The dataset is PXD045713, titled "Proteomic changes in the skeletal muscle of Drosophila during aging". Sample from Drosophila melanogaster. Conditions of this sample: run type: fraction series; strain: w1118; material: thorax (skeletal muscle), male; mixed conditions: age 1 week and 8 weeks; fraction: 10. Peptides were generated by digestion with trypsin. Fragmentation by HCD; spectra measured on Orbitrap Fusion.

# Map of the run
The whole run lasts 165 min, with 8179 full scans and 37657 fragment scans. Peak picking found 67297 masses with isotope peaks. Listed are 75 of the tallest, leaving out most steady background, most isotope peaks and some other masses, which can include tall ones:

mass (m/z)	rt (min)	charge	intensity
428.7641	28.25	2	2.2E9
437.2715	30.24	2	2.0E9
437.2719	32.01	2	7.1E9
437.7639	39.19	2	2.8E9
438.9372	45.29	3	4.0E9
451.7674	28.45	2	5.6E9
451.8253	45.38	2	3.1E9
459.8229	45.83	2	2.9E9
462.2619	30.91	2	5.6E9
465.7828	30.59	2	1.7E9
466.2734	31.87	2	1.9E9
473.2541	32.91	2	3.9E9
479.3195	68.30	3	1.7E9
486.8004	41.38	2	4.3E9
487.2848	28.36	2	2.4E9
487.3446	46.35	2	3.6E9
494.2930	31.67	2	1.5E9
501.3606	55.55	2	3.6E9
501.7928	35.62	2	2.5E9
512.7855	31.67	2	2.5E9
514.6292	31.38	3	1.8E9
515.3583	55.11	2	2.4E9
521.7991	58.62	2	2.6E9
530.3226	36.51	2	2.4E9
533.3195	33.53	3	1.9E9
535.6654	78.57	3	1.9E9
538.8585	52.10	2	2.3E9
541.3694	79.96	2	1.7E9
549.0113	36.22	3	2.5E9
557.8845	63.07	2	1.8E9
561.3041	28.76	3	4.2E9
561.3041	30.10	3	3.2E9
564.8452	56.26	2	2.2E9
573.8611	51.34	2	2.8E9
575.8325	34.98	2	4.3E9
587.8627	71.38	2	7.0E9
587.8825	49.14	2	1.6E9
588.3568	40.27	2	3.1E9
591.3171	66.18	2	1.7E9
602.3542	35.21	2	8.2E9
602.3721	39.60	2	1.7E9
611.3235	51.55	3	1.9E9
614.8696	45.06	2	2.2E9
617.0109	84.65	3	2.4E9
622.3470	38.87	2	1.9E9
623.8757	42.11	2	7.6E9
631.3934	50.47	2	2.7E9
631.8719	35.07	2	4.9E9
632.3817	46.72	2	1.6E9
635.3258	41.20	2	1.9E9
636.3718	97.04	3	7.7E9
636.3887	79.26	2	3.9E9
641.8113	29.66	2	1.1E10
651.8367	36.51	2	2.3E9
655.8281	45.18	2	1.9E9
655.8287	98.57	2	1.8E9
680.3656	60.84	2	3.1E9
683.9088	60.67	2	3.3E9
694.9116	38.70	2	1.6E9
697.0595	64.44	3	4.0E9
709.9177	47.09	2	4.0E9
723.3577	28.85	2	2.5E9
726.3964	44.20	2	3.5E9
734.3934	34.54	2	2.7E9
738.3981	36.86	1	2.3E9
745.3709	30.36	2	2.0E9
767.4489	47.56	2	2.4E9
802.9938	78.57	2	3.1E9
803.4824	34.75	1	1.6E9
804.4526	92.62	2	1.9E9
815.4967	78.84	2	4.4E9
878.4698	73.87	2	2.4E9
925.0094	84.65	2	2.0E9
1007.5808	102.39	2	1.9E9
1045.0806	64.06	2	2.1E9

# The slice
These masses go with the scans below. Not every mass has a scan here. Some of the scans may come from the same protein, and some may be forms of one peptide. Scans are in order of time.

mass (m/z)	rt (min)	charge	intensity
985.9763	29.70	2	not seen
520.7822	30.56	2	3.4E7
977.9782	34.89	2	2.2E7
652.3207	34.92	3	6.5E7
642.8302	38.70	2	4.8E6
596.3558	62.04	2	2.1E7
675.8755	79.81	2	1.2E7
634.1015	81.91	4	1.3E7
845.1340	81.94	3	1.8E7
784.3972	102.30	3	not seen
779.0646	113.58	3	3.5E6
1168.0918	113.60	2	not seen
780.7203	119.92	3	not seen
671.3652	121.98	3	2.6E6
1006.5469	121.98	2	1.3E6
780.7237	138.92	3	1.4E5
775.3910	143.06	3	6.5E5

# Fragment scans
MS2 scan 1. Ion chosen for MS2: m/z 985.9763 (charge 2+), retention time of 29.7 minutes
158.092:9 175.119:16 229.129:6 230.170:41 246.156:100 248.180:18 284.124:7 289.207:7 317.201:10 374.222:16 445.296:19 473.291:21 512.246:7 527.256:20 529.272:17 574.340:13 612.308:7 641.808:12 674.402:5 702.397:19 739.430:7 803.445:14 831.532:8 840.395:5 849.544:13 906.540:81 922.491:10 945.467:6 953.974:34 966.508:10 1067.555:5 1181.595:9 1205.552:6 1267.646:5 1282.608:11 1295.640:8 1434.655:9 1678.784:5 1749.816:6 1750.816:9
Labelled peaks: 158.092: y1-NH3 | 175.119: y1 | 229.129: y2-NH3 | 230.170: intact tag | 246.156: y2 | 284.124: int PAD | 289.207: a1 | 317.201: b1 | 374.222: b2 | 445.296: a3 | 473.291: b3 | 512.246: y5-NH3 | 529.272: y5 | 574.340: b4 | 612.308: y6-CH4SO | 674.402: a5 | 702.397: b5 | 803.445: b6 | 840.395: y8-CH4SO | 953.974: precursor-CH4SO++ | 966.508: b7 | 1067.555: b8 | 1181.595: b9 | 1205.552: y11-CH4SO | 1267.646: a10 | 1295.640: b10 | 1434.655: y13-CH4SO
Putative peptide: [+229.1629]-SGVTQTYTNNM[+15.9949]PADAR
Estimated probability: 0.99

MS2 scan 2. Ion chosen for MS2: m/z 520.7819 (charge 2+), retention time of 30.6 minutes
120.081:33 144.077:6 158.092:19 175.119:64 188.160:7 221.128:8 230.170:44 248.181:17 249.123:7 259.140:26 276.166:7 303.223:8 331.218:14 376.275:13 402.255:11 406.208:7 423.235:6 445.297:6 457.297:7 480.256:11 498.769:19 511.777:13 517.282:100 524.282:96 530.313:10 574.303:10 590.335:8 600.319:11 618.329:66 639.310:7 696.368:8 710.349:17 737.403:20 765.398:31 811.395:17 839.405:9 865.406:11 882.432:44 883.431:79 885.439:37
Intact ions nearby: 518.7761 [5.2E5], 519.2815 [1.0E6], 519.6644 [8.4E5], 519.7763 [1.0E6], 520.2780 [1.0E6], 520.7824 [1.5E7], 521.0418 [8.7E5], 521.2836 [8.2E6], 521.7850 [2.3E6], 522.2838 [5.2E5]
Labelled peaks: 120.081: F immonium | 158.092: y1-NH3 | 175.119: y1 | 221.128: int TF-CO | 230.170: intact tag | 249.123: int TF | 259.140: y2-NH3 | 276.166: y2 | 303.223: a1 | 331.218: b1 | 402.255: b2 | 406.208: y3-NH3 | 423.235: y3 | 511.777: precursor-H2O++ | 517.282: b3 | 524.282: y4 | 590.335: a4 | 600.319: b4-H2O | 618.329: b4 | 639.310: y5 | 710.349: y6 | 737.403: a5 | 765.398: b5
Putative peptide: [+229.1629]-TADTFTR
Estimated probability: 0.99

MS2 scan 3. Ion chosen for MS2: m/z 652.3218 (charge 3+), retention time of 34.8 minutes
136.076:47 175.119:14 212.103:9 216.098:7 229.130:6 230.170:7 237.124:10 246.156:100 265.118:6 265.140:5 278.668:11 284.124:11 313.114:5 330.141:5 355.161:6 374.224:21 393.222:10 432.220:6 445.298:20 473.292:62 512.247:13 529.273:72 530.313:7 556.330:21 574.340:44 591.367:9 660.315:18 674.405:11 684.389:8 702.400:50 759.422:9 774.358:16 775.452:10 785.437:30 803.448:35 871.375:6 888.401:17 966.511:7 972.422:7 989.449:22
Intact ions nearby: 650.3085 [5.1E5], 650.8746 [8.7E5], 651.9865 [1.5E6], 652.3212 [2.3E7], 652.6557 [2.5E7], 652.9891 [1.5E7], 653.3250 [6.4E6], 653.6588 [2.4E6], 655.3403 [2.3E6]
Against scan 1, this peptide measures about 15.99 Da lighter. The peaks in common include that scan's b3, b4, b5, b6, b7, y1, y2 and y5.
Labelled peaks: 136.076: Y immonium | 175.119: y1 | 216.098: int TN | 229.130: y2-NH3 | 230.170: intact tag | 237.124: int TY-CO | 246.156: y2 | 265.118: int TY | 265.140: y5++ | 284.124: int PAD | 330.141: int TNN | 355.161: int PADA | 374.224: b2 | 432.220: y4 | 445.298: a3 | 473.292: b3 | 512.247: y5-NH3 | 529.273: y5 | 556.330: b4-H2O | 574.340: b4 | 660.315: y6 | 674.405: a5 | 684.389: b5-H2O | 702.400: b5 | 774.358: y7 | 775.452: a6 | 785.437: b6-H2O | 803.448: b6 | 871.375: y8-NH3 | 888.401: y8 | 966.511: b7 | 972.422: y9-NH3 | 989.449: y9
Putative peptide: [+229.1629]-SGVTQTYTNNMPADAR
Estimated probability: 0.99

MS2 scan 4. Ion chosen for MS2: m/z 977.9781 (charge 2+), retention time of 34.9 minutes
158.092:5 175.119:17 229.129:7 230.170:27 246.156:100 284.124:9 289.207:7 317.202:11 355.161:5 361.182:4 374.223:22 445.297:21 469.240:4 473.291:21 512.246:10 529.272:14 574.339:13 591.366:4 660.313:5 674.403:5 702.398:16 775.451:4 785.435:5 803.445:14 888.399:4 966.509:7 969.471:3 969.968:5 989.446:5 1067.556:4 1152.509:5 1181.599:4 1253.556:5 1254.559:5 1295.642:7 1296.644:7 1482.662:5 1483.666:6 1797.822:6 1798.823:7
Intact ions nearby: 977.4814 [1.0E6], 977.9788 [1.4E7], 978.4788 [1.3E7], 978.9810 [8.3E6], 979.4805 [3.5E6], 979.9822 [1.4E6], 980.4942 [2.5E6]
The same neutral mass as scan 3, at another charge and at about the same time. Shared peaks include that scan's b6, b7, y1, y2, y5, y6, y8 and y9.
Labelled peaks: 158.092: y1-NH3 | 175.119: y1 | 229.129: y2-NH3 | 230.170: intact tag | 246.156: y2 | 284.124: int PAD | 289.207: a1 | 317.202: b1 | 355.161: int PADA | 361.182: y3 | 374.223: b2 | 445.297: a3 | 473.291: b3 | 512.246: y5-NH3 | 529.272: y5 | 574.339: b4 | 660.313: y6 | 674.403: a5 | 702.398: b5 | 775.451: a6 | 785.435: b6-H2O | 803.445: b6 | 888.399: y8 | 966.509: b7 | 969.471: precursor-NH3++ | 969.968: precursor-NH3++ M+1 | 989.446: y9 | 1067.556: b8 | 1152.509: y10 | 1181.599: b9 | 1253.556: y11 | 1254.559: y11 M+1 | 1295.642: b10 | 1296.644: b10 M+1 | 1482.662: y13 | 1483.666: y13 M+1
Putative peptide: [+229.1629]-SGVTQTYTNNMPADAR
Estimated probability: 0.99

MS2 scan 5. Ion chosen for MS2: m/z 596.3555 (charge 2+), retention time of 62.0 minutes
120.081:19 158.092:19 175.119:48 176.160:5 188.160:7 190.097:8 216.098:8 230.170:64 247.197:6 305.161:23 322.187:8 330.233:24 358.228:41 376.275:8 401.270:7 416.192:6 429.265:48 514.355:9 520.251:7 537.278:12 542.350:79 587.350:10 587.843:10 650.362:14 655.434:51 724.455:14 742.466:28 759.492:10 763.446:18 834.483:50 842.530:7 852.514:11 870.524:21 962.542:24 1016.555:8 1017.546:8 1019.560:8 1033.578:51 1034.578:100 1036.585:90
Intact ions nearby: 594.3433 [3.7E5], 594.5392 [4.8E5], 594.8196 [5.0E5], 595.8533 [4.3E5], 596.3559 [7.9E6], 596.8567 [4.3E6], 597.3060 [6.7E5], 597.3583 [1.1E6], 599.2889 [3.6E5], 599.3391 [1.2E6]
Labelled peaks: 120.081: F immonium | 158.092: y1-NH3 | 175.119: y1 | 216.098: int SQ | 230.170: intact tag | 305.161: y2-NH3 | 322.187: y2 | 330.233: a1 | 358.228: b1 | 401.270: a2 | 429.265: b2 | 514.355: a3 | 520.251: y4-NH3 | 537.278: y4 | 542.350: b3 | 587.350: precursor-H2O++ | 587.843: precursor-NH3++ | 650.362: y5 | 655.434: b4 | 724.455: b5-H2O | 742.466: b5 | 763.446: y6 | 834.483: y7 | 842.530: a6 | 852.514: b6-H2O | 870.524: b6
Putative peptide: [+229.1629]-QALLSQFR
Estimated probability: 0.99

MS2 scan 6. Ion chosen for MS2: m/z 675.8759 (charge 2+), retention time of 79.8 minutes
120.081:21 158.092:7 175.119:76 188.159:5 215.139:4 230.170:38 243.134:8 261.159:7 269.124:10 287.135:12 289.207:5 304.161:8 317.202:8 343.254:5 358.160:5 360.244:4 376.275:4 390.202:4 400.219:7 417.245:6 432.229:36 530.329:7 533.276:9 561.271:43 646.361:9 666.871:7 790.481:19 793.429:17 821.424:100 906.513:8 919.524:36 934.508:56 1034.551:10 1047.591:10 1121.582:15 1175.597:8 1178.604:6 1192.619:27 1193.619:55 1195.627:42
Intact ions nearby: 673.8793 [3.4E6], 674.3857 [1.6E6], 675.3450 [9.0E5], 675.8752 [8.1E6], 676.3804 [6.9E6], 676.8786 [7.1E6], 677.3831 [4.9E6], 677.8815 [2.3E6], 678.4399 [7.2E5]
Labelled peaks: 120.081: F immonium | 158.092: y1-NH3 | 175.119: y1 | 215.139: int EL-CO | 230.170: intact tag | 243.134: int EL | 261.159: int LF | 287.135: y2-NH3 | 289.207: a1 | 304.161: y2 | 317.202: b1 | 358.160: int DEL | 390.202: int ELF | 400.219: y3-NH3 | 417.245: y3 | 432.229: b2 | 530.329: y4 | 533.276: a3 | 561.271: b3 | 666.871: precursor-H2O++ | 790.481: y6 | 793.429: a5 | 821.424: b5 | 906.513: a6 | 919.524: y7 | 934.508: b6 | 1034.551: y8 | 1047.591: b7
Putative peptide: [+229.1629]-SDELFLIER
Estimated probability: 0.99

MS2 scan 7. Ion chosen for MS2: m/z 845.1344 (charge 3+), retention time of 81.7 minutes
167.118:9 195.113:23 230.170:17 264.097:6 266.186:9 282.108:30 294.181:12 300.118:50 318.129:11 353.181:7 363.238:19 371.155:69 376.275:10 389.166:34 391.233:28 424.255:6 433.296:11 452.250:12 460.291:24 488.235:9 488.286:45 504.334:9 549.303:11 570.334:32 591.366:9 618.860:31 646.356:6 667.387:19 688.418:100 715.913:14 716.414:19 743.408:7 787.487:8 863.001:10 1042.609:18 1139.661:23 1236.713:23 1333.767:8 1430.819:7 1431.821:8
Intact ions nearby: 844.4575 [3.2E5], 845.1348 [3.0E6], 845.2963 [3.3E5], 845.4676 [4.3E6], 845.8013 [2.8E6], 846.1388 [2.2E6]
Labelled peaks: 167.118: int PP-CO | 195.113: int PP | 230.170: intact tag | 294.181: int PPV | 300.118: b3-H2O | 318.129: b3 | 353.181: int PPSA | 371.155: b4-H2O | 376.275: y1 | 389.166: b4 | 391.233: int PPPV | 433.296: y2 | 452.250: int PPSAV | 488.235: b5 | 488.286: int PPPPV | 504.334: y3 | 549.303: int PPPSAV | 570.334: y10++ | 591.366: y4 | 618.860: y11++ | 667.387: y12++ | 688.418: y5 | 715.913: y13++ | 716.414: y13++ M+1 | 787.487: y6 | 1042.609: y9 | 1139.661: y10 | 1236.713: y11 | 1333.767: y12 | 1430.819: y13 | 1431.821: y13 M+1
Putative peptide: [+42.0106]-SSTAVQPPPPVPPPPPSAVPSAGK[+229.1629]
Estimated probability: 0.99

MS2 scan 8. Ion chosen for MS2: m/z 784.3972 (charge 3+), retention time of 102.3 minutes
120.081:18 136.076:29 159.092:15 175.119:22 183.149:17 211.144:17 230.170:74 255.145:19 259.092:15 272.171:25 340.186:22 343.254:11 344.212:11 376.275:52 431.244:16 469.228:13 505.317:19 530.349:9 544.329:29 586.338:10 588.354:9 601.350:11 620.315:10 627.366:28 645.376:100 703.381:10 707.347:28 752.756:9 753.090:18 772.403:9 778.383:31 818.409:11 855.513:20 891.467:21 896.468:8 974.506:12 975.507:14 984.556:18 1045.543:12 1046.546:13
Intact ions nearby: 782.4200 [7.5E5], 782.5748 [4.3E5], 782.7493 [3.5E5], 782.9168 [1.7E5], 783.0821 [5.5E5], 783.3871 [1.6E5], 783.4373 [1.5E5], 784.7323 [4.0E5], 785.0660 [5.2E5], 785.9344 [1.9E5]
Labelled peaks: 120.081: F immonium | 175.119: y1 | 183.149: int PL-CO | 211.144: int PL | 230.170: intact tag | 255.145: y2-NH3 | 259.092: int EE | 272.171: y2 | 340.186: int PLE | 344.212: b1 | 431.244: b2 | 469.228: int PLEE | 544.329: b3 | 620.315: y5 | 627.366: b4-H2O | 645.376: b4 | 707.347: y6 | 778.383: y7 | 855.513: b6 | 891.467: y8 | 974.506: y9-CH4SO | 975.507: y9-CH4SO M+1 | 984.556: b7 | 1045.543: y10-CH4SO | 1046.546: y10-CH4SO M+1
Putative peptide: [+229.1629]-NSLTPLEEEAM[+15.9949]LASNSFPR
Estimated probability: 0.99

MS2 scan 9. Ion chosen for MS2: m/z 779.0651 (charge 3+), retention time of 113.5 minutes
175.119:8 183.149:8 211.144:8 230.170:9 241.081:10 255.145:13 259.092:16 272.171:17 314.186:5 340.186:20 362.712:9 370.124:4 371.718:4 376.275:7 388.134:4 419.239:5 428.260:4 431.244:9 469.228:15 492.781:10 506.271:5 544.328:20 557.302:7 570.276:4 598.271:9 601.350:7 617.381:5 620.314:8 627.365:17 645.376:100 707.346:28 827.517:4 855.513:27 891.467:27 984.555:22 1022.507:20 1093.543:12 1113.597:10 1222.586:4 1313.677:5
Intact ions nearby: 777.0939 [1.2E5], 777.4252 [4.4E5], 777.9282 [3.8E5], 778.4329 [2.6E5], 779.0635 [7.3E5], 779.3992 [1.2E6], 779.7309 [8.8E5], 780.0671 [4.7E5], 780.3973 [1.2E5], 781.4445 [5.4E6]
Compared with scan 8, the neutral mass is about 16.00 Da lighter. Shared peaks include that scan's b4, b6, b7, y1, y2, y5, y6 and y8.
Labelled peaks: 175.119: y1 | 183.149: int PL-CO | 211.144: int PL | 230.170: intact tag | 241.081: int EE-H2O | 255.145: y2-NH3 | 259.092: int EE | 272.171: y2 | 340.186: int PLE | 370.124: int EEE-H2O | 388.134: int EEE | 419.239: y3 | 431.244: b2 | 469.228: int PLEE | 506.271: y4 | 544.328: b3 | 598.271: int PLEEE | 617.381: a4 | 620.314: y5 | 627.365: b4-H2O | 645.376: b4 | 707.346: y6 | 827.517: a6 | 855.513: b6 | 891.467: y8 | 984.555: b7 | 1022.507: y9 | 1093.543: y10 | 1113.597: b8 | 1222.586: y11 | 1313.677: b10
Putative peptide: [+229.1629]-NSLTPLEEEAMLASNSFPR
Estimated probability: 0.99

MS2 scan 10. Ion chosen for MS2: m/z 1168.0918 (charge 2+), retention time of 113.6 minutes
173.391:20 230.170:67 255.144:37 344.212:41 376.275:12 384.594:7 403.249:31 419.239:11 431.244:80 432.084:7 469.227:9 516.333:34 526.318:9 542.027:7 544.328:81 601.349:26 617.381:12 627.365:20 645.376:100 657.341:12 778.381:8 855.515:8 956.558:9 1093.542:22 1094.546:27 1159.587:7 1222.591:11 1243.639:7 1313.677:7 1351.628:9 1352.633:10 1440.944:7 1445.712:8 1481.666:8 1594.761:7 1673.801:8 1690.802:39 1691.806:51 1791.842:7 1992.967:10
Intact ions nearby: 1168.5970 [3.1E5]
Same neutral mass as scan 9, at another charge and at about the same time. Shared peaks include that scan's b2, b3, b4, b6, b10, y3, y10 and y11.
Labelled peaks: 230.170: intact tag | 255.144: y2-NH3 | 344.212: b1 | 403.249: a2 | 419.239: y3 | 431.244: b2 | 469.227: int PLEE | 516.333: a3 | 526.318: b3-H2O | 544.328: b3 | 617.381: a4 | 627.365: b4-H2O | 645.376: b4 | 778.381: y7 | 855.515: b6 | 1093.542: y10 | 1094.546: y10 M+1 | 1159.587: precursor-NH3++ | 1222.591: y11 | 1313.677: b10 | 1351.628: y12 | 1352.633: y12 M+1 | 1690.802: y15 | 1691.806: y15 M+1 | 1791.842: y16
Putative peptide: [+229.1629]-NSLTPLEEEAMLASNSFPR
Estimated probability: 0.99

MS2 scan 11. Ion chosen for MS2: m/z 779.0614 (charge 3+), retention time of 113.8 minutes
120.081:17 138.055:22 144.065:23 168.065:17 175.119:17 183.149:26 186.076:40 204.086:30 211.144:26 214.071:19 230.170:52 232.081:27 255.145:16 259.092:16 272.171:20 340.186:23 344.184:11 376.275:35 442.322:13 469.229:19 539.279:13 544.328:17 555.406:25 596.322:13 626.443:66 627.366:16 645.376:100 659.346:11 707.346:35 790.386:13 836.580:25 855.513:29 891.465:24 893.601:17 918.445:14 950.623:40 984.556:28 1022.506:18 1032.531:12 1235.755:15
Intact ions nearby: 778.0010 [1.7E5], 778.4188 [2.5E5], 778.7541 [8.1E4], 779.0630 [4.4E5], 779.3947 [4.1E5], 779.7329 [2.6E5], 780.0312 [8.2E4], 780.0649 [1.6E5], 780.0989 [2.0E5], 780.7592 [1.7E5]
The same neutral mass as scan 10, at another charge and at about the same time. Shared peaks include that scan's b3, b4 and b6.
Labelled peaks: 120.081: F immonium | 175.119: y1 | 230.170: intact tag | 255.145: y2-NH3 | 272.171: y2 | 340.186: int PLE | 469.229: int PLEE | 544.328: b3 | 627.366: b4-H2O | 645.376: b4 | 707.346: y6 | 855.513: b6 | 891.465: y8 | 984.556: b7 | 1022.506: y9
Putative peptide: [+229.1629]-NSLTPLEEEAMLASNSFPR
Estimated probability: 0.99

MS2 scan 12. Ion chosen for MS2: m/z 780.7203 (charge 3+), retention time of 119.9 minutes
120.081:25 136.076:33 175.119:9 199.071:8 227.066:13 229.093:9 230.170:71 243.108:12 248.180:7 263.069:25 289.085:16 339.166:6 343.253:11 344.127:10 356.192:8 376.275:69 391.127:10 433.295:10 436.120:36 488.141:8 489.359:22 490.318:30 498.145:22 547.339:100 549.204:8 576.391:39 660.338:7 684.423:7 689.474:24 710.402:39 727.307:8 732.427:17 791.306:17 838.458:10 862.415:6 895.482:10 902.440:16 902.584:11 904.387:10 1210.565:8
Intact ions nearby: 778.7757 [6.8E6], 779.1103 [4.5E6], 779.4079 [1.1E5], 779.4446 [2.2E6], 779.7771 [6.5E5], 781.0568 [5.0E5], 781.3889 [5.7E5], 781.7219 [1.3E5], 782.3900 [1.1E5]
Labelled peaks: 136.076: Y immonium | 229.093: int NN | 230.170: intact tag | 243.108: int NQ | 263.069: int DM[+15.9949] | 289.085: b2 | 356.192: int LNQ | 376.275: y1 | 433.295: y2 | 436.120: b3 | 490.318: y3 | 547.339: y4 | 549.204: b4 | 710.402: y5 | 727.307: b6-CH4SO | 791.306: b6 | 838.458: y7 | 895.482: y8 | 904.387: b7
Putative peptide: [+42.0106]-MDM[+15.9949]LNQILSINNGGAYGGGK[+229.1629]
Estimated probability: 0.95

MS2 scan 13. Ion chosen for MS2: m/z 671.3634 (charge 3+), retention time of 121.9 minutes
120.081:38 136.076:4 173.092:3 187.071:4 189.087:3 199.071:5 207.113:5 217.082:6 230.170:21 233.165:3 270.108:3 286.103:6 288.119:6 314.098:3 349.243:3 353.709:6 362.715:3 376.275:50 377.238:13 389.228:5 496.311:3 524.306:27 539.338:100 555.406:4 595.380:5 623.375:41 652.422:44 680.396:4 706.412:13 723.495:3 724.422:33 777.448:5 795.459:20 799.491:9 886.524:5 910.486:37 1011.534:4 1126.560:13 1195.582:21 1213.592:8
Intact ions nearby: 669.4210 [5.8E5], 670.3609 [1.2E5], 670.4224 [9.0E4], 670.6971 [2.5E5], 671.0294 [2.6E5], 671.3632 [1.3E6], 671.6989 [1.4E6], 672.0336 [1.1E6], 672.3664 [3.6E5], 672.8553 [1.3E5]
Labelled peaks: 120.081: F immonium | 136.076: Y immonium | 173.092: int TA | 187.071: int AD | 189.087: int DT-CO | 199.071: int DT-H2O | 217.082: int DT | 230.170: intact tag | 270.108: int TAD-H2O | 288.119: int TAD | 349.243: a1 | 376.275: y1 | 377.238: b1 | 496.311: a2 | 524.306: b2 | 539.338: y2 | 595.380: a3 | 623.375: b3 | 652.422: y3 | 706.412: b4-H2O | 724.422: b4 | 777.448: b5-H2O | 795.459: b5 | 799.491: y4 | 886.524: y5 | 910.486: b6 | 1011.534: b7 | 1126.560: b8 | 1195.582: b9-H2O | 1213.592: b9
Putative peptide: [+229.1629]-FFVTADTDSFLYK[+229.1629]
Estimated probability: 0.99

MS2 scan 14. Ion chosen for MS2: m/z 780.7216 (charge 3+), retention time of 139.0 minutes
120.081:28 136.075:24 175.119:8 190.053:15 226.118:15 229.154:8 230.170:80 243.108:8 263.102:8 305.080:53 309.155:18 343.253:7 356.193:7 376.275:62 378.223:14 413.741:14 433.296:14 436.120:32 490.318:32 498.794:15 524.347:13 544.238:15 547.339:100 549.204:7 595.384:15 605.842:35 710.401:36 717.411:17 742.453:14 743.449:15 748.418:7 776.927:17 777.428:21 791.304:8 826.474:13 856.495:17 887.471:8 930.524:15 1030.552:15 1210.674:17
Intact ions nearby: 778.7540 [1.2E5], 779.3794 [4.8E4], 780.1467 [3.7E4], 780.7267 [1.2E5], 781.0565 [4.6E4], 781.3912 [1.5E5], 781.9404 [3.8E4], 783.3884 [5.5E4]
Same precursor as scan 12, but 19 min later. A modification may sit on another residue here, which would move the fragments between the two sites. Shared peaks include that scan's b3, b4, b6, y1, y2, y3, y4 and y5.
Labelled peaks: 136.075: Y immonium | 190.053: b1 | 230.170: intact tag | 243.108: int NQ | 305.080: b2 | 356.193: int LNQ | 376.275: y1 | 433.296: y2 | 436.120: b3 | 490.318: y3 | 547.339: y4 | 549.204: b4 | 710.401: y5 | 791.304: b6 | 887.471: y16-H2O++
Putative peptide: [+42.0106]-M[+15.9949]DMLNQILSINNGGAYGGGK[+229.1629]
Estimated probability: 0.98

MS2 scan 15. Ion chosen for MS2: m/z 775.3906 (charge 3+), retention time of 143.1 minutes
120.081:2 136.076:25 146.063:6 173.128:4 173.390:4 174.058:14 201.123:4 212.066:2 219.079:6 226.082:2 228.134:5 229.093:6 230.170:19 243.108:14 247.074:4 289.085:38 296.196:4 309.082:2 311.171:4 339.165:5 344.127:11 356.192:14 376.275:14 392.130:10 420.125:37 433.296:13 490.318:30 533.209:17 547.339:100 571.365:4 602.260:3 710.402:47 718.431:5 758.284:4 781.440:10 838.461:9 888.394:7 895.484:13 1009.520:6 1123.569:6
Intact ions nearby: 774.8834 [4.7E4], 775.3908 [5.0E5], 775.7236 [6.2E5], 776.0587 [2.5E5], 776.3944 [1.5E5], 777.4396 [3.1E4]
Relative to scan 12, the neutral mass is about 15.99 Da lighter. Shared peaks include scan 12's b2, y1, y2, y3, y4, y5, y7 and y8. Shifted by that mass: scan 12's b3 to 420.125, b4 to 533.209, b7 to 888.394.
Labelled peaks: 136.076: Y immonium | 146.063: a1 | 173.128: int LS-CO | 174.058: b1 | 201.123: int LS | 219.079: int DM-CO | 228.134: int LN | 229.093: int NN | 230.170: intact tag | 243.108: int NQ | 247.074: int DM | 289.085: b2 | 356.192: int LNQ | 376.275: y1 | 392.130: a3 | 420.125: b3 | 433.296: y2 | 490.318: y3 | 533.209: b4 | 547.339: y4 | 710.402: y5 | 758.284: b6-NH3 | 781.440: y6 | 838.461: y7 | 888.394: b7 | 895.484: y8 | 1009.520: y9 | 1123.569: y10
Putative peptide: [+42.0106]-MDMLNQILSINNGGAYGGGK[+229.1629]
Estimated probability: 0.99

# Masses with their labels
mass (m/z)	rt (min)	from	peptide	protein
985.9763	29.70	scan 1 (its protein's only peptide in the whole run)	[+229.1629]-SGVTQTYTNNM[+15.9949]PADAR	Npc2h (rests on one peptide)
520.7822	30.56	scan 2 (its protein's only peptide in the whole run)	[+229.1629]-TADTFTR	Nxt1 (rests on one peptide)
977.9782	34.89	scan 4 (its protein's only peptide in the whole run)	[+229.1629]-SGVTQTYTNNMPADAR	Npc2h (rests on one peptide)
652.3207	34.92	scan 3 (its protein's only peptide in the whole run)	[+229.1629]-SGVTQTYTNNMPADAR	Npc2h (rests on one peptide)
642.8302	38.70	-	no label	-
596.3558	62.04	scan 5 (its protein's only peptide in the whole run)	[+229.1629]-QALLSQFR	Rgk3 (rests on one peptide)
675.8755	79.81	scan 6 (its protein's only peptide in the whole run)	[+229.1629]-SDELFLIER	Atg18a (rests on one peptide)
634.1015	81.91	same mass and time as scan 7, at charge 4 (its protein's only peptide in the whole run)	[+42.0106]-SSTAVQPPPPVPPPPPSAVPSAGK[+229.1629]	Mpc2a (rests on one peptide)
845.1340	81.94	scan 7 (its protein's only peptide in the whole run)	[+42.0106]-SSTAVQPPPPVPPPPPSAVPSAGK[+229.1629]	Mpc2a (rests on one peptide)
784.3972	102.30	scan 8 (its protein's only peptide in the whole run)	[+229.1629]-NSLTPLEEEAM[+15.9949]LASNSFPR	IA-2 (rests on one peptide)
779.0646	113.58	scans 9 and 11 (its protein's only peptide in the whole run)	[+229.1629]-NSLTPLEEEAMLASNSFPR	IA-2 (rests on one peptide)
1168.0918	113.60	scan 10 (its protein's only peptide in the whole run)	[+229.1629]-NSLTPLEEEAMLASNSFPR	IA-2 (rests on one peptide)
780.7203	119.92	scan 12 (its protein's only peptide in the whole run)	[+42.0106]-MDM[+15.9949]LNQILSINNGGAYGGGK[+229.1629]	Syngr (rests on one peptide)
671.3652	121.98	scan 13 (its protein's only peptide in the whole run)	[+229.1629]-FFVTADTDSFLYK[+229.1629]	GM02445p (Q9VXQ8) (rests on one peptide)
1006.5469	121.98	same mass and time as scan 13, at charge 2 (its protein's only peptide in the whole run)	[+229.1629]-FFVTADTDSFLYK[+229.1629]	GM02445p (Q9VXQ8) (rests on one peptide)
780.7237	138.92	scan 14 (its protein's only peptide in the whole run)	[+42.0106]-M[+15.9949]DMLNQILSINNGGAYGGGK[+229.1629]	Syngr (rests on one peptide)
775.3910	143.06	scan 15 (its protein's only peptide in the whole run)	[+42.0106]-MDMLNQILSINNGGAYGGGK[+229.1629]	Syngr (rests on one peptide)